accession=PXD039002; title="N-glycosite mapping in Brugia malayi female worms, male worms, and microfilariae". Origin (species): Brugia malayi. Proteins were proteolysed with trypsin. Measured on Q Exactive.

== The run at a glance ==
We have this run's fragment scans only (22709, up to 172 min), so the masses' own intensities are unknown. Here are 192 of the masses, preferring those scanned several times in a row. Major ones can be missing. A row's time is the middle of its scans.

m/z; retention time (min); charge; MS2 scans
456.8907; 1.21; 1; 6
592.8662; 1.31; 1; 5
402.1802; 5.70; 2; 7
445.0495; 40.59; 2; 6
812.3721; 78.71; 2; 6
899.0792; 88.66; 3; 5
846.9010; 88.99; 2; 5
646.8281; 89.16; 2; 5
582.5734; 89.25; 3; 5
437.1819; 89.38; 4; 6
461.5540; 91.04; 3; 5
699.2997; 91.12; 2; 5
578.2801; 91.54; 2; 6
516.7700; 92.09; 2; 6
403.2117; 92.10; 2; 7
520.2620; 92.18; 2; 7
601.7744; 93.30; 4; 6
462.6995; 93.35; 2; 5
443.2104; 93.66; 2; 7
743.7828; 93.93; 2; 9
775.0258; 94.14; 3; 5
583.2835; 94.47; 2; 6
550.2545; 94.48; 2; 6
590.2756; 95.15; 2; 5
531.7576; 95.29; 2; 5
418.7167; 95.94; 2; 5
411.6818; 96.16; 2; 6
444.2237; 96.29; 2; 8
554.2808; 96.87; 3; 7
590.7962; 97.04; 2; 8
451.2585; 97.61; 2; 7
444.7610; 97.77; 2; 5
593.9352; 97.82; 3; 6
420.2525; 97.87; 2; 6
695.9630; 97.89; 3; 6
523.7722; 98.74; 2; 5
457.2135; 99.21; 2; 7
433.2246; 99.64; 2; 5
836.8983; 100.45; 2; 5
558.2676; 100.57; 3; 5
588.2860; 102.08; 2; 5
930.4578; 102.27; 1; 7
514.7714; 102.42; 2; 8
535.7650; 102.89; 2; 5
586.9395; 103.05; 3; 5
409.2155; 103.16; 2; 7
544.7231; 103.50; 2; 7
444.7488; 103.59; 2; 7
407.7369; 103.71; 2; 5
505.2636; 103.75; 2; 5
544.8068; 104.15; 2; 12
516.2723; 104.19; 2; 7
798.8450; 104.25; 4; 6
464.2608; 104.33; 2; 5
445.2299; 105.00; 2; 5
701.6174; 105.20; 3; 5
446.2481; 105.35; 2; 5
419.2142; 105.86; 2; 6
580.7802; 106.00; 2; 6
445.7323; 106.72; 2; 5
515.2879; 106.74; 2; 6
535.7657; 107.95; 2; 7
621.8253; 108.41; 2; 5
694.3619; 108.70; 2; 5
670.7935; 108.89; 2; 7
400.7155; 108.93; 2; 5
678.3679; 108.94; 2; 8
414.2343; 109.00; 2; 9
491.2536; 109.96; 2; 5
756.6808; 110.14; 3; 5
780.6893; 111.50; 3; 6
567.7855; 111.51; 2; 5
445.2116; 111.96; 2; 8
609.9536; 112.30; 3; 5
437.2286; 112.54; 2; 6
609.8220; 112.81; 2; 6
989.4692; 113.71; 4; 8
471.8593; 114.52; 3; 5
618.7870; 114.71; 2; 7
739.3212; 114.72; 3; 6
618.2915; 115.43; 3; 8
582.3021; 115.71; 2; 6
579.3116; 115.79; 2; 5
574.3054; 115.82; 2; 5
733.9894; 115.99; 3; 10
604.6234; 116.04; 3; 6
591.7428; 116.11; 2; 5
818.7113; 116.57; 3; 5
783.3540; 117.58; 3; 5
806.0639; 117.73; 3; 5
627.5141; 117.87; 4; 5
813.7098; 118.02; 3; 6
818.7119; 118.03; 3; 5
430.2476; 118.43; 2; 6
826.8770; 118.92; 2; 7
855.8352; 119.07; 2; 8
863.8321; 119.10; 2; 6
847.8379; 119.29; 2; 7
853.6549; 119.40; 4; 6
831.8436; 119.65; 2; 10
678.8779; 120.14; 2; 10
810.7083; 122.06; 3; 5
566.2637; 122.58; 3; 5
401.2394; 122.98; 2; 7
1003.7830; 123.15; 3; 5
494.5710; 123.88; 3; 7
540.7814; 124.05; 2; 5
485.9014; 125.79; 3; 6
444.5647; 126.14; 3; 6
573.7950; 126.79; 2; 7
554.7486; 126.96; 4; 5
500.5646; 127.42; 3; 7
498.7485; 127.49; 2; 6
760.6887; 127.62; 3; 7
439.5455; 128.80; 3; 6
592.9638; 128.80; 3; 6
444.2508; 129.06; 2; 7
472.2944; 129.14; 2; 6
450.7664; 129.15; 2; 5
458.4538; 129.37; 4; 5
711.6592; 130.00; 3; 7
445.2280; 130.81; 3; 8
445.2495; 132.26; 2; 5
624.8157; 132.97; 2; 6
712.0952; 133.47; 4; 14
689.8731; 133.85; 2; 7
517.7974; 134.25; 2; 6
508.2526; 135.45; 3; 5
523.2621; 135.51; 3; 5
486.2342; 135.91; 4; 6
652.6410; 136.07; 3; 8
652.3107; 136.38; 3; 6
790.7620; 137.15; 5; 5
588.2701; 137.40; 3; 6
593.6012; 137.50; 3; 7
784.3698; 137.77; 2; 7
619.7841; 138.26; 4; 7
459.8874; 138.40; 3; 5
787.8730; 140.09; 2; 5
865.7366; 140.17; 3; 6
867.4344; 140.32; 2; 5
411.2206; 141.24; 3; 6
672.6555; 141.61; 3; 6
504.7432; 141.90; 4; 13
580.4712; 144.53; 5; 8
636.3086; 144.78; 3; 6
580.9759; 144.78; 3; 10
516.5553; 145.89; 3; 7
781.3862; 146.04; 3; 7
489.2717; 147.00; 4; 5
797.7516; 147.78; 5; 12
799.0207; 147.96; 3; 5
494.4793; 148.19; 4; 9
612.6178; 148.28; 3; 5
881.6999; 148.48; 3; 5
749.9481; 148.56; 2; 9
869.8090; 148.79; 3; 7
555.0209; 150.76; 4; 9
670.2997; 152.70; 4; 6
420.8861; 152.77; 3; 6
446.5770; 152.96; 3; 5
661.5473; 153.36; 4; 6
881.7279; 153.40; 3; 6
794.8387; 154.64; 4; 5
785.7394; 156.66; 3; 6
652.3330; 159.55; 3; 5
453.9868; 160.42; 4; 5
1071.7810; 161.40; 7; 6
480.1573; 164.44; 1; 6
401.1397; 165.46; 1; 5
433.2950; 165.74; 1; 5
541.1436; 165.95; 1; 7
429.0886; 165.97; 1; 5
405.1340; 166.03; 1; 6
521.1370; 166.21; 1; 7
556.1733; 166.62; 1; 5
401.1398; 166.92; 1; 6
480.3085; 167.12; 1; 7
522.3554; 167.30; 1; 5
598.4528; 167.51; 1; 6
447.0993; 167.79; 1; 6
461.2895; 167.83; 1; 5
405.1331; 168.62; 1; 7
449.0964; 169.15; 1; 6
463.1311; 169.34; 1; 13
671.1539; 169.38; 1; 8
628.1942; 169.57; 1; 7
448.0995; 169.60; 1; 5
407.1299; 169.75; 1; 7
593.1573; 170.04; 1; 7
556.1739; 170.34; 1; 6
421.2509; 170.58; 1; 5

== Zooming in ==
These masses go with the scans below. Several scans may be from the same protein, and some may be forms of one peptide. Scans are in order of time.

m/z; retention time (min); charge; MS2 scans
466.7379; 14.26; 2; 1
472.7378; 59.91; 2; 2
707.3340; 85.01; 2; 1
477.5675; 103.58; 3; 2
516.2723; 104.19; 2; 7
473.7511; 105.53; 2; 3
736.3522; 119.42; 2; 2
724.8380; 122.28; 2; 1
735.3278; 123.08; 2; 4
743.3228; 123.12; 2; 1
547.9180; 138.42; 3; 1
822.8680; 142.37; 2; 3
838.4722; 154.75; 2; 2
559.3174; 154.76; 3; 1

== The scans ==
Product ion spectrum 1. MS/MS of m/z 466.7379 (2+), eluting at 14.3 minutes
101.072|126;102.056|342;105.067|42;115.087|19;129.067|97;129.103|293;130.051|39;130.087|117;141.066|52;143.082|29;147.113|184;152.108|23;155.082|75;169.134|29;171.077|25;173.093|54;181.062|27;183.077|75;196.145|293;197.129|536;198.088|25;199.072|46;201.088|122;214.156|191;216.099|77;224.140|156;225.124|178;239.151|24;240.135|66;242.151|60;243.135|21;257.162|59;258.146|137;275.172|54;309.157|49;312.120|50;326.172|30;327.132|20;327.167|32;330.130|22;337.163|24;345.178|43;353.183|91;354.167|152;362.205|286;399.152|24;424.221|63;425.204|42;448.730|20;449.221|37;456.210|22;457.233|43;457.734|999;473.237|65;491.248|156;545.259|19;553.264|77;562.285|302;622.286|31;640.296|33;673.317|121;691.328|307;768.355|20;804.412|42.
Best match: QLEAESQK, 99%
Source protein: Uncharacterized protein (Bm487, A0A4E9FPG2)
Peak annotations:
101.072|126 [a(1)];102.056|342 [E immonium];105.067|42 [none];115.087|19 [none];129.067|97 [none];129.103|293 [y(1)-H2O];130.051|39 [none];130.087|117 [y(1)-NH3];141.066|52 [none];143.082|29 [none];147.113|184 [y(1)];152.108|23 [none];155.082|75 [none];169.134|29 [none];171.077|25 [none];173.093|54 [internal EA-CO];181.062|27 [none];183.077|75 [internal EA-H2O];196.145|293 [none];197.129|536 [none];198.088|25 [internal SQ-H2O];199.072|46 [none];201.088|122 [internal EA];214.156|191 [a(2)];216.099|77 [internal SQ];224.140|156 [b(2)-H2O];225.124|178 [b(2)-NH3];239.151|24 [none];240.135|66 [none];242.151|60 [b(2)];243.135|21 [internal LE];257.162|59 [y(2)-H2O];258.146|137 [y(2)-NH3];275.172|54 [y(2)];309.157|49 [none];312.120|50 [internal EAE-H2O];326.172|30 [none];327.132|20 [none];327.167|32 [none];330.130|22 [internal EAE];337.163|24 [y(6)-H2O²⁺];345.178|43 [y(3)-NH3];353.183|91 [b(3)-H2O];354.167|152 [b(3)-NH3];362.205|286 [y(3)];399.152|24 [none];424.221|63 [b(4)-H2O];425.204|42 [b(4)-NH3];448.730|20 [none];449.221|37 [none];456.210|22 [none];457.233|43 [none];457.734|999 [prec-H2O²⁺];473.237|65 [y(4)-H2O];491.248|156 [y(4)];545.259|19 [y(5)-NH3];553.264|77 [b(5)-H2O];562.285|302 [y(5)];622.286|31 [none];640.296|33 [b(6)-H2O];673.317|121 [y(6)-H2O];691.328|307 [y(6)];768.355|20 [b(7)-H2O];804.412|42 [y(7)].

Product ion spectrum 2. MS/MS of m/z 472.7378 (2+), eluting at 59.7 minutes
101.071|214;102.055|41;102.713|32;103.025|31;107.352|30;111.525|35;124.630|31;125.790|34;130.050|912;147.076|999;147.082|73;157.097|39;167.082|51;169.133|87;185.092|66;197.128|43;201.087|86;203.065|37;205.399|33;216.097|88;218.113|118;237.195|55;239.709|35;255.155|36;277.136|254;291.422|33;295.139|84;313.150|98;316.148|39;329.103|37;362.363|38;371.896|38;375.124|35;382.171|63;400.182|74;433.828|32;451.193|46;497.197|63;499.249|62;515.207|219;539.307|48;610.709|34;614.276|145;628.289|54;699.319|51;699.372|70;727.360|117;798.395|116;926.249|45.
Best match: VPSQSDLAQ, 99%
Source protein: BMA-MYO-3 (Bma-myo-3, A0A1P6BIP7)
Peak annotations:
101.071|214 [Q immonium];102.055|41 [none];102.713|32 [none];103.025|31 [none];107.352|30 [none];111.525|35 [none];124.630|31 [none];125.790|34 [none];130.050|912 [y(1)-NH3];147.076|999 [y(1)];147.082|73 [none];157.097|39 [internal PS-CO];167.082|51 [internal PS-H2O];169.133|87 [a(2)];185.092|66 [internal PS];197.128|43 [b(2)];201.087|86 [y(2)-NH3];203.065|37 [internal SD];205.399|33 [none];216.097|88 [internal SQ];218.113|118 [y(2)];237.195|55 [none];239.709|35 [none];255.155|36 [none];277.136|254 [none];291.422|33 [none];295.139|84 [internal PSQ-H2O];313.150|98 [internal PSQ];316.148|39 [internal SDL];329.103|37 [none];362.363|38 [none];371.896|38 [none];375.124|35 [none];382.171|63 [none];400.182|74 [internal PSQS];433.828|32 [none];451.193|46 [none];497.197|63 [none];499.249|62 [b(5)];515.207|219 [internal PSQSD];539.307|48 [none];610.709|34 [none];614.276|145 [b(6)];628.289|54 [internal PSQSDL];699.319|51 [none];699.372|70 [none];727.360|117 [b(7)];798.395|116 [b(8)];926.249|45 [none].

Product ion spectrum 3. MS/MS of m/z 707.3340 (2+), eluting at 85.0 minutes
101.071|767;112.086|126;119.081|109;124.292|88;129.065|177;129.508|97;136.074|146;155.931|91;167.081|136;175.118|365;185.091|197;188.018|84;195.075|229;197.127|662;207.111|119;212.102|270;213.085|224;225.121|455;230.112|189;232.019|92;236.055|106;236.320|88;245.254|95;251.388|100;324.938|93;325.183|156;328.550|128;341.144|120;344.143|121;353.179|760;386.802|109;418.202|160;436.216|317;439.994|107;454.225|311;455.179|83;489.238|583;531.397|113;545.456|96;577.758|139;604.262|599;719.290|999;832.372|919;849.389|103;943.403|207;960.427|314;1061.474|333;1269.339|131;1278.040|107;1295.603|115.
Best match: (pyro)-QLQTQLDDANER, 99%
Source protein: BMA-MYO-3 (Bma-myo-3, A0A1P6BIP7)
Peak annotations:
101.071|767 [Q immonium];112.086|126 [R-NH3 immonium];119.081|109 [none];124.292|88 [none];129.065|177 [none];129.508|97 [none];136.074|146 [none];155.931|91 [none];167.081|136 [none];175.118|365 [y(1)];185.091|197 [none];188.018|84 [none];195.075|229 [none];197.127|662 [a(2)];207.111|119 [b(2)-H2O];212.102|270 [internal QT-H2O];213.085|224 [none];225.121|455 [b(2)];230.112|189 [internal QT];232.019|92 [none];236.055|106 [none];236.320|88 [none];245.254|95 [none];251.388|100 [none];324.938|93 [none];325.183|156 [a(3)];328.550|128 [none];341.144|120 [none];344.143|121 [internal LDD];353.179|760 [b(3)];386.802|109 [none];418.202|160 [y(3)];436.216|317 [b(4)-H2O];439.994|107 [none];454.225|311 [b(4)];455.179|83 [none];489.238|583 [y(4)];531.397|113 [none];545.456|96 [none];577.758|139 [none];604.262|599 [y(5)];719.290|999 [y(6)];832.372|919 [y(7)];849.389|103 [none];943.403|207 [y(8)-NH3];960.427|314 [y(8)];1061.474|333 [y(9)];1269.339|131 [none];1278.040|107 [none];1295.603|115 [none].

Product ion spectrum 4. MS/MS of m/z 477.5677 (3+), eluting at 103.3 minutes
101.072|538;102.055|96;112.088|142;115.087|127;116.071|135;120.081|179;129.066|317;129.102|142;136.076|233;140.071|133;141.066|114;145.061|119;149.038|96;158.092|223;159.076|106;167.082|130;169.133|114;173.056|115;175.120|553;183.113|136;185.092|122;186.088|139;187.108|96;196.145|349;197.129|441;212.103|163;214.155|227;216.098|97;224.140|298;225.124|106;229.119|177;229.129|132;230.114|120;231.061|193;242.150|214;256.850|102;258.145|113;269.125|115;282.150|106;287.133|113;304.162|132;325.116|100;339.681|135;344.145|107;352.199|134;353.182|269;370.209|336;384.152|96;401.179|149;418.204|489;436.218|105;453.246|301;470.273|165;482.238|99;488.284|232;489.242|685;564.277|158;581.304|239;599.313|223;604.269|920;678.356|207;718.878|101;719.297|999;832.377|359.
Against scan 3, this peptide measures about 17.03 Da heavier. Recurring here: that scan's y(1), y(3), y(4), y(5), y(6) and y(7). Shifted by that mass: scan 3's b(2) to 242.150, b(3) to 370.209.
Best match: QLQTQLDDANER, 99%
Source protein: BMA-MYO-3 (Bma-myo-3, A0A1P6BIP7)
Peak annotations:
101.072|538 [a(1)];102.055|96 [E immonium];112.088|142 [R-NH3 immonium];115.087|127 [none];116.071|135 [none];120.081|179 [none];129.066|317 [none];129.102|142 [none];136.076|233 [none];140.071|133 [none];141.066|114 [none];145.061|119 [none];149.038|96 [none];158.092|223 [y(1)-NH3];159.076|106 [none];167.082|130 [none];169.133|114 [none];173.056|115 [none];175.120|553 [y(1)];183.113|136 [none];185.092|122 [none];186.088|139 [internal AN];187.108|96 [none];196.145|349 [none];197.129|441 [none];212.103|163 [internal QT-H2O];214.155|227 [a(2)];216.098|97 [none];224.140|298 [b(2)-H2O];225.124|106 [b(2)-NH3];229.119|177 [internal LD];229.129|132 [none];230.114|120 [internal QT];231.061|193 [internal DD];242.150|214 [b(2)];256.850|102 [none];258.145|113 [none];269.125|115 [none];282.150|106 [none];287.133|113 [y(2)-NH3];304.162|132 [y(2)];325.116|100 [none];339.681|135 [none];344.145|107 [internal LDD];352.199|134 [b(3)-H2O];353.182|269 [b(3)-NH3];370.209|336 [b(3)];384.152|96 [none];401.179|149 [y(3)-NH3];418.204|489 [y(3)];436.218|105 [none];453.246|301 [b(4)-H2O];470.273|165 [none];482.238|99 [none];488.284|232 [none];489.242|685 [y(4)];564.277|158 [none];581.304|239 [b(5)-H2O];599.313|223 [b(5)];604.269|920 [y(5)];678.356|207 [none];718.878|101 [none];719.297|999 [y(6)];832.377|359 [y(7)].

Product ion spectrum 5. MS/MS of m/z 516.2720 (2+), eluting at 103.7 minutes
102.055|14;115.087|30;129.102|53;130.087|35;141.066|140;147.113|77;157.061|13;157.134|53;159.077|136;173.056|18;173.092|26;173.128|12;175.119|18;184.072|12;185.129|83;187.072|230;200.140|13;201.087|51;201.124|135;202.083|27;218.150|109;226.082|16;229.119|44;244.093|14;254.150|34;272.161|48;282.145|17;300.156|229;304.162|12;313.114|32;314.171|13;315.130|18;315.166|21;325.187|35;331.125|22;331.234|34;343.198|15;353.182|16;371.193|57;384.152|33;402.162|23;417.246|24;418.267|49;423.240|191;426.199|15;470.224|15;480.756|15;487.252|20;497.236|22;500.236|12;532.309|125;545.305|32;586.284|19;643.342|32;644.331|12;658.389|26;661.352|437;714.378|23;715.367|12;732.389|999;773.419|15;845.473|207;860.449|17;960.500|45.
Best match: ADIAENSLAK, 99%
Source protein: BMA-MYO-3 (Bma-myo-3, A0A1P6BIP7)
Peak annotations:
102.055|14 [E immonium];115.087|30 [none];129.102|53 [y(1)-H2O];130.087|35 [y(1)-NH3];141.066|140 [none];147.113|77 [y(1)];157.061|13 [none];157.134|53 [internal IA-CO];159.077|136 [a(2)];173.056|18 [none];173.092|26 [internal AE-CO];173.128|12 [none];175.119|18 [none];184.072|12 [internal NS-H2O];185.129|83 [internal IA];187.072|230 [b(2)];200.140|13 [y(2)-H2O];201.087|51 [internal AE];201.124|135 [y(2)-NH3];202.083|27 [internal NS];218.150|109 [y(2)];226.082|16 [internal EN-H2O];229.119|44 [internal DI];244.093|14 [internal EN];254.150|34 [none];272.161|48 [a(3)];282.145|17 [b(3)-H2O];300.156|229 [b(3)];304.162|12 [none];313.114|32 [internal ENS-H2O];314.171|13 [internal IAE];315.130|18 [internal AEN];315.166|21 [internal NSL];325.187|35 [none];331.125|22 [internal ENS];331.234|34 [y(3)];343.198|15 [a(4)];353.182|16 [b(4)-H2O];371.193|57 [b(4)];384.152|33 [none];402.162|23 [internal AENS];417.246|24 [none];418.267|49 [y(4)];423.240|191 [y(8)²⁺];426.199|15 [none];470.224|15 [none];480.756|15 [y(9)²⁺];487.252|20 [none];497.236|22 [none];500.236|12 [b(5)];532.309|125 [y(5)];545.305|32 [none];586.284|19 [none];643.342|32 [y(6)-H2O];644.331|12 [y(6)-NH3];658.389|26 [none];661.352|437 [y(6)];714.378|23 [y(7)-H2O];715.367|12 [y(7)-NH3];732.389|999 [y(7)];773.419|15 [none];845.473|207 [y(8)];860.449|17 [none];960.500|45 [y(9)].

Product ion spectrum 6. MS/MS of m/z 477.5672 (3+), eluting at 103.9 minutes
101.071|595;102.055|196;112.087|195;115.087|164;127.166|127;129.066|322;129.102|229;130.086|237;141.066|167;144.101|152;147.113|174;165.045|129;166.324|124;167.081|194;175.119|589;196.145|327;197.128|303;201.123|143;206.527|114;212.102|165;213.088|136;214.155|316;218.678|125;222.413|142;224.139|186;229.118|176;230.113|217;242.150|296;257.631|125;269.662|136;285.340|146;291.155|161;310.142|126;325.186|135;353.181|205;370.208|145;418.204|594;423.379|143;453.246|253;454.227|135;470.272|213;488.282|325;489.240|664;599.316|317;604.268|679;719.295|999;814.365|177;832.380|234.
Same precursor as scan 4. Recurring here: that scan's b(3), b(5), y(1), y(3), y(4), y(5), y(6) and y(7).
Best match: QLQTQLDDANER, 99%
Source protein: BMA-MYO-3 (Bma-myo-3, A0A1P6BIP7)
Peak annotations:
101.071|595 [a(1)];102.055|196 [E immonium];112.087|195 [R-NH3 immonium];115.087|164 [none];127.166|127 [none];129.066|322 [none];129.102|229 [none];130.086|237 [none];141.066|167 [none];144.101|152 [none];147.113|174 [none];165.045|129 [none];166.324|124 [none];167.081|194 [none];175.119|589 [y(1)];196.145|327 [none];197.128|303 [none];201.123|143 [internal LD-CO];206.527|114 [none];212.102|165 [internal QT-H2O];213.088|136 [none];214.155|316 [a(2)];218.678|125 [none];222.413|142 [none];224.139|186 [b(2)-H2O];229.118|176 [internal LD];230.113|217 [internal QT];242.150|296 [b(2)];257.631|125 [none];269.662|136 [none];285.340|146 [none];291.155|161 [none];310.142|126 [none];325.186|135 [none];353.181|205 [b(3)-NH3];370.208|145 [b(3)];418.204|594 [y(3)];423.379|143 [none];453.246|253 [b(4)-H2O];454.227|135 [b(4)-NH3];470.272|213 [none];488.282|325 [none];489.240|664 [y(4)];599.316|317 [b(5)];604.268|679 [y(5)];719.295|999 [y(6)];814.365|177 [y(7)-H2O];832.380|234 [y(7)].

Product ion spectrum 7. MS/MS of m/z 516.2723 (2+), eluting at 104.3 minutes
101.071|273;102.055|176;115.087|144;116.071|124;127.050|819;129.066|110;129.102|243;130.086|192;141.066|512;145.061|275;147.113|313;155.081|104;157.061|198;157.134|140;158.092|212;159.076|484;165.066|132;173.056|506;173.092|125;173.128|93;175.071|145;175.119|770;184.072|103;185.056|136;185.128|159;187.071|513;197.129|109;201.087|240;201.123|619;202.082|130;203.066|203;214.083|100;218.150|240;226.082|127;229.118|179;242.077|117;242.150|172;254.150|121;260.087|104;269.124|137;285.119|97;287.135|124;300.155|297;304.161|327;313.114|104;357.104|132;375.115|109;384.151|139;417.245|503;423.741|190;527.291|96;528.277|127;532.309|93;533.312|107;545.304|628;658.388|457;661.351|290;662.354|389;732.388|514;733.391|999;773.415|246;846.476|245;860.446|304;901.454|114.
Same precursor as scan 5. Shared peaks include scan 5's b(2), b(3), y(1), y(2), y(5), y(6) and y(7).
Best match: ADIAENSLAK, 99%
Source protein: BMA-MYO-3 (Bma-myo-3, A0A1P6BIP7)
Peak annotations:
101.071|273 [none];102.055|176 [E immonium];115.087|144 [none];116.071|124 [none];127.050|819 [none];129.066|110 [none];129.102|243 [y(1)-H2O];130.086|192 [y(1)-NH3];141.066|512 [none];145.061|275 [none];147.113|313 [y(1)];155.081|104 [none];157.061|198 [none];157.134|140 [none];158.092|212 [none];159.076|484 [a(2)];165.066|132 [none];173.056|506 [none];173.092|125 [none];173.128|93 [none];175.071|145 [none];175.119|770 [none];184.072|103 [none];185.056|136 [none];185.128|159 [none];187.071|513 [b(2)];197.129|109 [none];201.087|240 [none];201.123|619 [y(2)-NH3];202.082|130 [none];203.066|203 [none];214.083|100 [none];218.150|240 [y(2)];226.082|127 [none];229.118|179 [none];242.077|117 [none];242.150|172 [none];254.150|121 [none];260.087|104 [none];269.124|137 [none];285.119|97 [none];287.135|124 [none];300.155|297 [b(3)];304.161|327 [none];313.114|104 [none];357.104|132 [none];375.115|109 [none];384.151|139 [none];417.245|503 [none];423.741|190 [none];527.291|96 [none];528.277|127 [none];532.309|93 [y(5)];533.312|107 [none];545.304|628 [none];658.388|457 [none];661.351|290 [y(6)];662.354|389 [none];732.388|514 [y(7)];733.391|999 [none];773.415|246 [none];846.476|245 [none];860.446|304 [none];901.454|114 [none].

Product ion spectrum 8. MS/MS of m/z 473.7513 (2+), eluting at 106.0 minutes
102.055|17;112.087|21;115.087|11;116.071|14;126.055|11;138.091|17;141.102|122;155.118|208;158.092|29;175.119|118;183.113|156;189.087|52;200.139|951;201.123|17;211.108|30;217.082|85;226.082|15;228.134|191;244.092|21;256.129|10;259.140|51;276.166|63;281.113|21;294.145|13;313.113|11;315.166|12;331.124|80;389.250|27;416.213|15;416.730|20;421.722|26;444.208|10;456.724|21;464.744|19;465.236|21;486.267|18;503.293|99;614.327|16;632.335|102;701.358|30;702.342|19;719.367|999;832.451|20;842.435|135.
Best match: NISENITR, 99%
Source protein: Alpha-1,4 glucan phosphorylase (bma-pygl-1, A0A0K0JKZ9)
Peak annotations:
102.055|17 [E immonium];112.087|21 [R-NH3 immonium];115.087|11 [none];116.071|14 [none];126.055|11 [none];138.091|17 [none];141.102|122 [none];155.118|208 [none];158.092|29 [y(1)-NH3];175.119|118 [y(1)];183.113|156 [internal IS-H2O];189.087|52 [internal SE-CO];200.139|951 [a(2)];201.123|17 [internal IS];211.108|30 [b(2)-NH3];217.082|85 [internal SE];226.082|15 [internal EN-H2O];228.134|191 [b(2)];244.092|21 [internal EN];256.129|10 [none];259.140|51 [y(2)-NH3];276.166|63 [y(2)];281.113|21 [none];294.145|13 [none];313.113|11 [internal SEN-H2O];315.166|12 [b(3)];331.124|80 [internal SEN];389.250|27 [y(3)];416.213|15 [a(4)];416.730|20 [y(7)²⁺];421.722|26 [none];444.208|10 [b(4)];456.724|21 [none];464.744|19 [prec-H2O²⁺];465.236|21 [prec-NH3²⁺];486.267|18 [y(4)-NH3];503.293|99 [y(4)];614.327|16 [y(5)-H2O];632.335|102 [y(5)];701.358|30 [y(6)-H2O];702.342|19 [y(6)-NH3];719.367|999 [y(6)];832.451|20 [y(7)];842.435|135 [none].

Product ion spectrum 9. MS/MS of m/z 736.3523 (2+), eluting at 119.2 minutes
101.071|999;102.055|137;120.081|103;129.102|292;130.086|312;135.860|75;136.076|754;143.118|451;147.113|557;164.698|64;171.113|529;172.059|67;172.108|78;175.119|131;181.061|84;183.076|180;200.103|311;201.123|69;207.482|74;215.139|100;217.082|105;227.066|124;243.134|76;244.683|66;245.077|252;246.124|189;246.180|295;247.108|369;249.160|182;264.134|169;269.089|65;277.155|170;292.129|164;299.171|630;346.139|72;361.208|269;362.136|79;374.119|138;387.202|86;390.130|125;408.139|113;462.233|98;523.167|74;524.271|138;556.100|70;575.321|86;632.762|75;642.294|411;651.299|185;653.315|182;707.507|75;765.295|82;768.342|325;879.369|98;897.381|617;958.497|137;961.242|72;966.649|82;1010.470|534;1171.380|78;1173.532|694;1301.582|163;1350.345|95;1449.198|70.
Best match: VAQYLEDEYDVK, 99%
Source protein: Alpha-1,4 glucan phosphorylase (bma-pygl-1, A0A0K0JKZ9)
Peak annotations:
101.071|999 [Q immonium];102.055|137 [E immonium];120.081|103 [none];129.102|292 [y(1)-H2O];130.086|312 [y(1)-NH3];135.860|75 [none];136.076|754 [Y immonium];143.118|451 [a(2)];147.113|557 [y(1)];164.698|64 [none];171.113|529 [b(2)];172.059|67 [none];172.108|78 [internal AQ-CO];175.119|131 [none];181.061|84 [none];183.076|180 [none];200.103|311 [internal AQ];201.123|69 [none];207.482|74 [none];215.139|100 [internal LE-CO];217.082|105 [internal ED-CO];227.066|124 [internal ED-H2O];243.134|76 [internal LE];244.683|66 [none];245.077|252 [internal ED];246.124|189 [none];246.180|295 [y(2)];247.108|369 [none];249.160|182 [internal YL-CO];264.134|169 [internal QY-CO];269.089|65 [none];277.155|170 [internal YL];292.129|164 [internal QY];299.171|630 [b(3)];346.139|72 [none];361.208|269 [y(3)];362.136|79 [none];374.119|138 [internal EDE];387.202|86 [none];390.130|125 [internal DEY-H2O];408.139|113 [internal DEY];462.233|98 [b(4)];523.167|74 [internal DEYD];524.271|138 [y(4)];556.100|70 [none];575.321|86 [b(5)];632.762|75 [none];642.294|411 [y(10)-H2O²⁺];651.299|185 [y(10)²⁺];653.315|182 [y(5)];707.507|75 [none];765.295|82 [none];768.342|325 [y(6)];879.369|98 [y(7)-H2O];897.381|617 [y(7)];958.497|137 [none];961.242|72 [none];966.649|82 [none];1010.470|534 [y(8)];1171.380|78 [none];1173.532|694 [y(9)];1301.582|163 [y(10)];1350.345|95 [none];1449.198|70 [none].

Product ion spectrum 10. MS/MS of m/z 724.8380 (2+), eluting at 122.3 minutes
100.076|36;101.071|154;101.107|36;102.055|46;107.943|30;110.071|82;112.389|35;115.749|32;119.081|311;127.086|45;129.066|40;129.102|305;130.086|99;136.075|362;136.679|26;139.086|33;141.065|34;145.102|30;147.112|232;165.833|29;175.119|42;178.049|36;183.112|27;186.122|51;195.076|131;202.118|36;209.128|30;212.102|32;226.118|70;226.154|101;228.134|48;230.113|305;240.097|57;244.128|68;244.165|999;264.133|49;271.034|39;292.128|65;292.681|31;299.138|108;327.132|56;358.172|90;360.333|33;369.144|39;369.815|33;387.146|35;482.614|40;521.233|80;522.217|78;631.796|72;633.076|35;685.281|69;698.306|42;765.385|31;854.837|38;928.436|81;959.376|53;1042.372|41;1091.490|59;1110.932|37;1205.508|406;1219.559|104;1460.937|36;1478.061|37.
Best match: TQQYYYDKDPK, 99%
Source protein: Alpha-1,4 glucan phosphorylase (bma-pygl-1, A0A0K0JKZ9)
Peak annotations:
100.076|36 [none];101.071|154 [Q immonium];101.107|36 [K immonium];102.055|46 [none];107.943|30 [none];110.071|82 [none];112.389|35 [none];115.749|32 [none];119.081|311 [none];127.086|45 [none];129.066|40 [none];129.102|305 [y(1)-H2O];130.086|99 [y(1)-NH3];136.075|362 [Y immonium];136.679|26 [none];139.086|33 [none];141.065|34 [none];145.102|30 [none];147.112|232 [y(1)];165.833|29 [none];175.119|42 [none];178.049|36 [none];183.112|27 [none];186.122|51 [none];195.076|131 [none];202.118|36 [a(2)];209.128|30 [none];212.102|32 [b(2)-H2O];226.118|70 [none];226.154|101 [y(2)-H2O];228.134|48 [none];230.113|305 [b(2)];240.097|57 [none];244.128|68 [internal DK];244.165|999 [y(2)];264.133|49 [internal QY-CO];271.034|39 [none];292.128|65 [internal QY];292.681|31 [none];299.138|108 [internal YY-CO];327.132|56 [internal YY];358.172|90 [b(3)];360.333|33 [none];369.144|39 [none];369.815|33 [none];387.146|35 [none];482.614|40 [none];521.233|80 [b(4)];522.217|78 [internal YDKD];631.796|72 [none];633.076|35 [none];685.281|69 [none];698.306|42 [none];765.385|31 [none];854.837|38 [none];928.436|81 [y(7)];959.376|53 [none];1042.372|41 [none];1091.490|59 [none];1110.932|37 [none];1205.508|406 [b(9)];1219.559|104 [y(9)];1460.937|36 [none];1478.061|37 [none].

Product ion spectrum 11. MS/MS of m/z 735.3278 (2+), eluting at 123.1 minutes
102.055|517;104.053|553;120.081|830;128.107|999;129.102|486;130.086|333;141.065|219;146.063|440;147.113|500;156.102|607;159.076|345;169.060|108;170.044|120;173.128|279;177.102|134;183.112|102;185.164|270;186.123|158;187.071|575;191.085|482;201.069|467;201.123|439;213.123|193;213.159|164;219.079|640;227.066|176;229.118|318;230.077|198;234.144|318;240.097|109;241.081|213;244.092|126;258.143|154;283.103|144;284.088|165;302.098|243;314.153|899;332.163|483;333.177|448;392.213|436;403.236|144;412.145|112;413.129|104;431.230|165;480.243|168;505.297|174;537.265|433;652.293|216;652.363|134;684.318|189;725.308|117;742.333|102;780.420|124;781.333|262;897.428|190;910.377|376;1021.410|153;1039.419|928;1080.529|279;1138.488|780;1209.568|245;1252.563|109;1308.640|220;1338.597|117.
Best match: MSIVEEEDGFGEK, 99%
Source protein: Alpha-1,4 glucan phosphorylase (bma-pygl-1, A0A0K0JKZ9)
Peak annotations:
102.055|517 [E immonium];104.053|553 [M immonium];120.081|830 [F immonium];128.107|999 [none];129.102|486 [y(1)-H2O];130.086|333 [y(1)-NH3];141.065|219 [none];146.063|440 [none];147.113|500 [y(1)];156.102|607 [none];159.076|345 [internal GE-CO];169.060|108 [internal GE-H2O];170.044|120 [none];173.128|279 [internal SI-CO];177.102|134 [none];183.112|102 [internal SI-H2O];185.164|270 [internal IV-CO];186.123|158 [none];187.071|575 [internal GE];191.085|482 [a(2)];201.069|467 [b(2)-H2O];201.123|439 [internal SI];213.123|193 [none];213.159|164 [internal IV];219.079|640 [b(2)];227.066|176 [none];229.118|318 [internal VE];230.077|198 [none];234.144|318 [none];240.097|109 [none];241.081|213 [none];244.092|126 [none];258.143|154 [y(2)-H2O];283.103|144 [none];284.088|165 [internal EDG-H2O];302.098|243 [internal EDG];314.153|899 [b(3)-H2O];332.163|483 [b(3)];333.177|448 [y(3)];392.213|436 [none];403.236|144 [a(4)];412.145|112 [none];413.129|104 [none];431.230|165 [b(4)];480.243|168 [y(4)];505.297|174 [none];537.265|433 [y(5)];652.293|216 [y(6)];652.363|134 [none];684.318|189 [none];725.308|117 [none];742.333|102 [none];780.420|124 [none];781.333|262 [y(7)];897.428|190 [none];910.377|376 [y(8)];1021.410|153 [y(9)-H2O];1039.419|928 [y(9)];1080.529|279 [none];1138.488|780 [y(10)];1209.568|245 [none];1252.563|109 [none];1308.640|220 [none];1338.597|117 [y(12)].

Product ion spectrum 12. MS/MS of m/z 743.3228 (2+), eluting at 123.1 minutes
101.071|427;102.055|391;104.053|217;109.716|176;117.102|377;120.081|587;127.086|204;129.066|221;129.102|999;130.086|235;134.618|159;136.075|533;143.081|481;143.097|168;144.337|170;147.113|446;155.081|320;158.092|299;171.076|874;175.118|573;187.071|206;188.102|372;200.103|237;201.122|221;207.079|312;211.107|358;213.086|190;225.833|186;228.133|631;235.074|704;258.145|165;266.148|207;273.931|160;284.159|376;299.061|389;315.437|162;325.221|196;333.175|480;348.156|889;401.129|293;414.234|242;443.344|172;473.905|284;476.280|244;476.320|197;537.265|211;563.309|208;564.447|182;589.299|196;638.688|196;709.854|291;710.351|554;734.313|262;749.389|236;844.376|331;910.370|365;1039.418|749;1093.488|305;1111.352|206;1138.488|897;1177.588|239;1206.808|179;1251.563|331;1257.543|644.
Compared with scan 11, the neutral mass is about 15.99 Da heavier. The peaks in common include scan 11's y(1), y(3), y(5), y(8), y(9) and y(10). Moved by the same mass: scan 11's b(2) to 235.074, b(3) to 348.156.
Best match: M(ox)SIVEEEDGFGEK, 99%
Source protein: Alpha-1,4 glucan phosphorylase (bma-pygl-1, A0A0K0JKZ9)
Peak annotations:
101.071|427 [none];102.055|391 [E immonium];104.053|217 [M immonium];109.716|176 [none];117.102|377 [none];120.081|587 [F immonium];127.086|204 [none];129.066|221 [none];129.102|999 [y(1)-H2O];130.086|235 [y(1)-NH3];134.618|159 [none];136.075|533 [none];143.081|481 [none];143.097|168 [none];144.337|170 [none];147.113|446 [y(1)];155.081|320 [none];158.092|299 [none];171.076|874 [b(2)-CH4SO];175.118|573 [none];187.071|206 [none];188.102|372 [none];200.103|237 [none];201.122|221 [none];207.079|312 [a(2)];211.107|358 [none];213.086|190 [none];225.833|186 [none];228.133|631 [none];235.074|704 [b(2)];258.145|165 [y(2)-H2O];266.148|207 [none];273.931|160 [none];284.159|376 [b(3)-CH4SO];299.061|389 [none];315.437|162 [none];325.221|196 [none];333.175|480 [y(3)];348.156|889 [b(3)];401.129|293 [none];414.234|242 [none];443.344|172 [none];473.905|284 [none];476.280|244 [none];476.320|197 [none];537.265|211 [y(5)];563.309|208 [none];564.447|182 [none];589.299|196 [none];638.688|196 [none];709.854|291 [none];710.351|554 [none];734.313|262 [prec-H2O²⁺];749.389|236 [none];844.376|331 [none];910.370|365 [y(8)];1039.418|749 [y(9)];1093.488|305 [none];1111.352|206 [none];1138.488|897 [y(10)];1177.588|239 [none];1206.808|179 [none];1251.563|331 [y(11)];1257.543|644 [none].

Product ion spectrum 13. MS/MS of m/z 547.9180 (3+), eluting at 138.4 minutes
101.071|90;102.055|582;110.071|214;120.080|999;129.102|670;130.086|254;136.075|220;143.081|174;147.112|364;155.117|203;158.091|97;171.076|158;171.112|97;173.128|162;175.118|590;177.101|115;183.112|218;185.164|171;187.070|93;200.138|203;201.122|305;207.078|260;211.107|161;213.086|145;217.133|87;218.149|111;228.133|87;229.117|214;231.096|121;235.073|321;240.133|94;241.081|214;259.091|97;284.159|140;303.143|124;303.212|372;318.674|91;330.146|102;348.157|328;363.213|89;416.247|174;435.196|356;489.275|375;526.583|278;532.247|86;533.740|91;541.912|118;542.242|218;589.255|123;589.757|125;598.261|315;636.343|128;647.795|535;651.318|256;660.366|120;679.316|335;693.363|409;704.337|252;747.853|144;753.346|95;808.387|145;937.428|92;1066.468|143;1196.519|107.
Relative to scan 12, the neutral mass is about 156.10 Da heavier. Recurring here: scan 12's b(2) and b(3). Shifted by that mass: scan 12's y(1) to 303.212 (y(2) here), y(3) to 489.275 (y(4) here), y(5) to 693.363 (y(6) here), y(8) to 1066.468 (y(9) here).
Best match: M(ox)SIVEEEDGFGEKR, 99%
Source protein: Alpha-1,4 glucan phosphorylase (bma-pygl-1, A0A0K0JKZ9)
Peak annotations:
101.071|90 [none];102.055|582 [E immonium];110.071|214 [none];120.080|999 [F immonium];129.102|670 [none];130.086|254 [none];136.075|220 [none];143.081|174 [none];147.112|364 [none];155.117|203 [none];158.091|97 [y(1)-NH3];171.076|158 [b(2)-CH4SO];171.112|97 [none];173.128|162 [internal SI-CO];175.118|590 [y(1)];177.101|115 [none];183.112|218 [internal SI-H2O];185.164|171 [none];187.070|93 [internal GE];200.138|203 [none];201.122|305 [internal SI];207.078|260 [a(2)];211.107|161 [internal VE-H2O];213.086|145 [none];217.133|87 [none];218.149|111 [none];228.133|87 [none];229.117|214 [internal VE];231.096|121 [internal EE-CO];235.073|321 [b(2)];240.133|94 [none];241.081|214 [internal EE-H2O];259.091|97 [internal EE];284.159|140 [b(3)-CH4SO];303.143|124 [none];303.212|372 [y(2)];318.674|91 [y(5)²⁺];330.146|102 [b(3)-H2O];348.157|328 [b(3)];363.213|89 [none];416.247|174 [none];435.196|356 [none];489.275|375 [y(4)];526.583|278 [prec-CH4SO³⁺];532.247|86 [none];533.740|91 [y(9)²⁺];541.912|118 [prec-H2O³⁺];542.242|218 [prec-NH3³⁺];589.255|123 [y(10)-H2O²⁺];589.757|125 [y(10)-H2O²⁺ isotope];598.261|315 [y(10)²⁺];636.343|128 [y(5)];647.795|535 [y(11)²⁺];651.318|256 [none];660.366|120 [none];679.316|335 [none];693.363|409 [y(6)];704.337|252 [y(12)²⁺];747.853|144 [y(13)²⁺];753.346|95 [none];808.387|145 [y(7)];937.428|92 [y(8)];1066.468|143 [y(9)];1196.519|107 [none].

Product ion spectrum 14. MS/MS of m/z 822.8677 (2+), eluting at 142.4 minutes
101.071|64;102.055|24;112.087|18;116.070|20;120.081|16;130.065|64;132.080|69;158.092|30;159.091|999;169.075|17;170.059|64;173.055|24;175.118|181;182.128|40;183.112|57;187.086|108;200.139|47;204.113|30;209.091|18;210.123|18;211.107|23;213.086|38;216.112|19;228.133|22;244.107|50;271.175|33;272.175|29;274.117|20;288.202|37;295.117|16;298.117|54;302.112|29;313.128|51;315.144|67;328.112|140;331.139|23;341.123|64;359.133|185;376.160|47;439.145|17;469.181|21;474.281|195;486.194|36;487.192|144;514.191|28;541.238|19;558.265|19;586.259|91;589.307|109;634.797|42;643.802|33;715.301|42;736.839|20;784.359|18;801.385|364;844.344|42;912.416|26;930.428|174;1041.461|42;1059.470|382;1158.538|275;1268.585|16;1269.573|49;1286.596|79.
Best match: DGWQVEEPDDWLR, 99%
Source protein: Alpha-1,4 glucan phosphorylase (bma-pygl-1, A0A0K0JKZ9)
Peak annotations:
101.071|64 [Q immonium];102.055|24 [E immonium];112.087|18 [R-NH3 immonium];116.070|20 [none];120.081|16 [none];130.065|64 [none];132.080|69 [none];158.092|30 [y(1)-NH3];159.091|999 [W immonium];169.075|17 [none];170.059|64 [none];173.055|24 [b(2)];175.118|181 [y(1)];182.128|40 [none];183.112|57 [none];187.086|108 [none];200.139|47 [internal QV-CO];204.113|30 [none];209.091|18 [none];210.123|18 [none];211.107|23 [none];213.086|38 [internal PD];216.112|19 [internal GW-CO];228.133|22 [internal QV];244.107|50 [internal GW];271.175|33 [y(2)-NH3];272.175|29 [none];274.117|20 [internal DW-CO];288.202|37 [y(2)];295.117|16 [none];298.117|54 [none];302.112|29 [internal DW];313.128|51 [none];315.144|67 [internal WQ];328.112|140 [internal PDD];331.139|23 [a(3)];341.123|64 [b(3)-H2O];359.133|185 [b(3)];376.160|47 [none];439.145|17 [none];469.181|21 [b(4)-H2O];474.281|195 [y(3)];486.194|36 [none];487.192|144 [b(4)];514.191|28 [internal PDDW];541.238|19 [none];558.265|19 [a(5)];586.259|91 [b(5)];589.307|109 [y(4)];634.797|42 [y(10)-H2O²⁺];643.802|33 [y(10)²⁺];715.301|42 [b(6)];736.839|20 [y(11)²⁺];784.359|18 [y(6)-NH3];801.385|364 [y(6)];844.344|42 [b(7)];912.416|26 [y(7)-H2O];930.428|174 [y(7)];1041.461|42 [y(8)-H2O];1059.470|382 [y(8)];1158.538|275 [y(9)];1268.585|16 [y(10)-H2O];1269.573|49 [y(10)-NH3];1286.596|79 [y(10)].

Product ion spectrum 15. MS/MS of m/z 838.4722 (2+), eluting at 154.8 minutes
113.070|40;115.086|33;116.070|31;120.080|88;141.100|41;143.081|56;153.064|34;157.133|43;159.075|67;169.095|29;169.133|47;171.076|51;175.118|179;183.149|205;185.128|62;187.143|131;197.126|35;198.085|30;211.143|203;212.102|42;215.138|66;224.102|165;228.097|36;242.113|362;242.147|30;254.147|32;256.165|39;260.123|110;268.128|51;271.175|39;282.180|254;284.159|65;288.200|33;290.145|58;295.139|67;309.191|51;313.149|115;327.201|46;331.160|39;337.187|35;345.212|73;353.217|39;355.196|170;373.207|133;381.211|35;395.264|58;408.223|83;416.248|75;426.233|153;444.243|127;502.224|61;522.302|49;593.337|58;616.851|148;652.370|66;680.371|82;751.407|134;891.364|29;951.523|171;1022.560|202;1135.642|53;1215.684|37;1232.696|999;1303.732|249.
Best match: ASTIAPLALSASASFIR, 99%
Source protein: BMA-MYO-3 (Bma-myo-3, A0A1P6BIP7)
Peak annotations:
113.070|40 [none];115.086|33 [none];116.070|31 [none];120.080|88 [F immonium];141.100|41 [internal AP-CO];143.081|56 [none];153.064|34 [none];157.133|43 [internal IA-CO];159.075|67 [b(2)];169.095|29 [internal AP];169.133|47 [none];171.076|51 [none];175.118|179 [y(1)];183.149|205 [internal PL-CO];185.128|62 [internal IA];187.143|131 [internal TI-CO];197.126|35 [internal TI-H2O];198.085|30 [none];211.143|203 [internal PL];212.102|42 [none];215.138|66 [internal TI];224.102|165 [none];228.097|36 [none];242.113|362 [b(3)-H2O];242.147|30 [none];254.147|32 [none];256.165|39 [none];260.123|110 [b(3)];268.128|51 [none];271.175|39 [y(2)-NH3];282.180|254 [internal IAP];284.159|65 [none];288.200|33 [y(2)];290.145|58 [none];295.139|67 [none];309.191|51 [none];313.149|115 [none];327.201|46 [none];331.160|39 [none];337.187|35 [none];345.212|73 [a(4)];353.217|39 [internal APLA];355.196|170 [b(4)-H2O];373.207|133 [b(4)];381.211|35 [none];395.264|58 [internal IAPL];408.223|83 [none];416.248|75 [a(5)];426.233|153 [b(5)-H2O];444.243|127 [b(5)];502.224|61 [none];522.302|49 [y(4)];593.337|58 [y(5)];616.851|148 [y(12)²⁺];652.370|66 [y(13)²⁺];680.371|82 [y(6)];751.407|134 [y(7)];891.364|29 [none];951.523|171 [y(9)];1022.560|202 [y(10)];1135.642|53 [y(11)];1215.684|37 [none];1232.696|999 [y(12)];1303.732|249 [y(13)].

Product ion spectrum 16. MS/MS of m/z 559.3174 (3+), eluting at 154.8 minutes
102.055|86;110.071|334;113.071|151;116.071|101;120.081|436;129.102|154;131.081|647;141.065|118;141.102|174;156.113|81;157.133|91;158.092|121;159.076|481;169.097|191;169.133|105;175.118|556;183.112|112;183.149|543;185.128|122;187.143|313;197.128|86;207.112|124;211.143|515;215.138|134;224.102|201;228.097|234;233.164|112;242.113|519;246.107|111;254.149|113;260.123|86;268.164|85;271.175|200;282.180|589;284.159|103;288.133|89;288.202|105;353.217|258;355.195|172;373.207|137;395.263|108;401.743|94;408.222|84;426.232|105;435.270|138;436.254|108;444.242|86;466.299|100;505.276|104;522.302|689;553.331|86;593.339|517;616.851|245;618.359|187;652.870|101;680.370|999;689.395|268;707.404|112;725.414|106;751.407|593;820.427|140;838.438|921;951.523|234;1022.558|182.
Same neutral mass as scan 15, at another charge and at about the same time. The peaks in common include scan 15's y(2), y(4), y(5), y(6), y(7), y(9), y(10) and y(12)²⁺.
Best match: ASTIAPLALSASASFIR, 99%
Source protein: BMA-MYO-3 (Bma-myo-3, A0A1P6BIP7)
Peak annotations:
102.055|86 [none];110.071|334 [none];113.071|151 [none];116.071|101 [none];120.081|436 [F immonium];129.102|154 [none];131.081|647 [a(2)];141.065|118 [b(2)-H2O];141.102|174 [internal AP-CO];156.113|81 [none];157.133|91 [internal IA-CO];158.092|121 [y(1)-NH3];159.076|481 [b(2)];169.097|191 [internal AP];169.133|105 [none];175.118|556 [y(1)];183.112|112 [none];183.149|543 [internal PL-CO];185.128|122 [internal IA];187.143|313 [internal TI-CO];197.128|86 [internal TI-H2O];207.112|124 [none];211.143|515 [internal PL];215.138|134 [internal TI];224.102|201 [none];228.097|234 [internal SAS-H2O];233.164|112 [none];242.113|519 [b(3)-H2O];246.107|111 [internal SAS];254.149|113 [none];260.123|86 [b(3)];268.164|85 [none];271.175|200 [y(2)-NH3];282.180|589 [internal IAP];284.159|103 [none];288.133|89 [none];288.202|105 [y(2)];353.217|258 [internal APLA];355.195|172 [b(4)-H2O];373.207|137 [b(4)];395.263|108 [internal IAPL];401.743|94 [none];408.222|84 [none];426.232|105 [b(5)-H2O];435.270|138 [y(3)];436.254|108 [none];444.242|86 [b(5)];466.299|100 [none];505.276|104 [y(4)-NH3];522.302|689 [y(4)];553.331|86 [internal PLALSA];593.339|517 [y(5)];616.851|245 [y(12)²⁺];618.359|187 [none];652.870|101 [none];680.370|999 [y(6)];689.395|268 [none];707.404|112 [b(8)-H2O];725.414|106 [b(8)];751.407|593 [y(7)];820.427|140 [y(8)-H2O];838.438|921 [y(8)];951.523|234 [y(9)];1022.558|182 [y(10)].

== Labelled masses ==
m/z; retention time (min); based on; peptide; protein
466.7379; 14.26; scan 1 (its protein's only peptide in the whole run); QLEAESQK; Bm487 (rests on one peptide)
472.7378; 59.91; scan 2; VPSQSDLAQ; Bma-myo-3
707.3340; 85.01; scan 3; (pyro)-QLQTQLDDANER; Bma-myo-3
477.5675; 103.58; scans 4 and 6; QLQTQLDDANER; Bma-myo-3
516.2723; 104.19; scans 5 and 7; ADIAENSLAK; Bma-myo-3
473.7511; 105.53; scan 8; NISENITR; bma-pygl-1
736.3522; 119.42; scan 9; VAQYLEDEYDVK; bma-pygl-1
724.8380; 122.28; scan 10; TQQYYYDKDPK; bma-pygl-1
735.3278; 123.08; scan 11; MSIVEEEDGFGEK; bma-pygl-1
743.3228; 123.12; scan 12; M(ox)SIVEEEDGFGEK; bma-pygl-1
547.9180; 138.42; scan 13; M(ox)SIVEEEDGFGEKR; bma-pygl-1
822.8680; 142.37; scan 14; DGWQVEEPDDWLR; bma-pygl-1
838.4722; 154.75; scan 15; ASTIAPLALSASASFIR; Bma-myo-3
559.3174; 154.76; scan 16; ASTIAPLALSASASFIR; Bma-myo-3

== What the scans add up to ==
- Scans 2, 3, 4, 5, 6, 7, 15 and 16: 4 peptides of BMA-MYO-3 (Bma-myo-3, A0A1P6BIP7). These scans cover residues 1912-1933 and 1940-1965 of its 1965 residues.
- Scans 8, 9, 10, 11, 12, 13 and 14: 6 peptides of Alpha-1,4 glucan phosphorylase (bma-pygl-1, A0A0K0JKZ9). These scans cover residues 70-80, 172-184, 271-278, 429-442 and 549-560 of its 854 residues.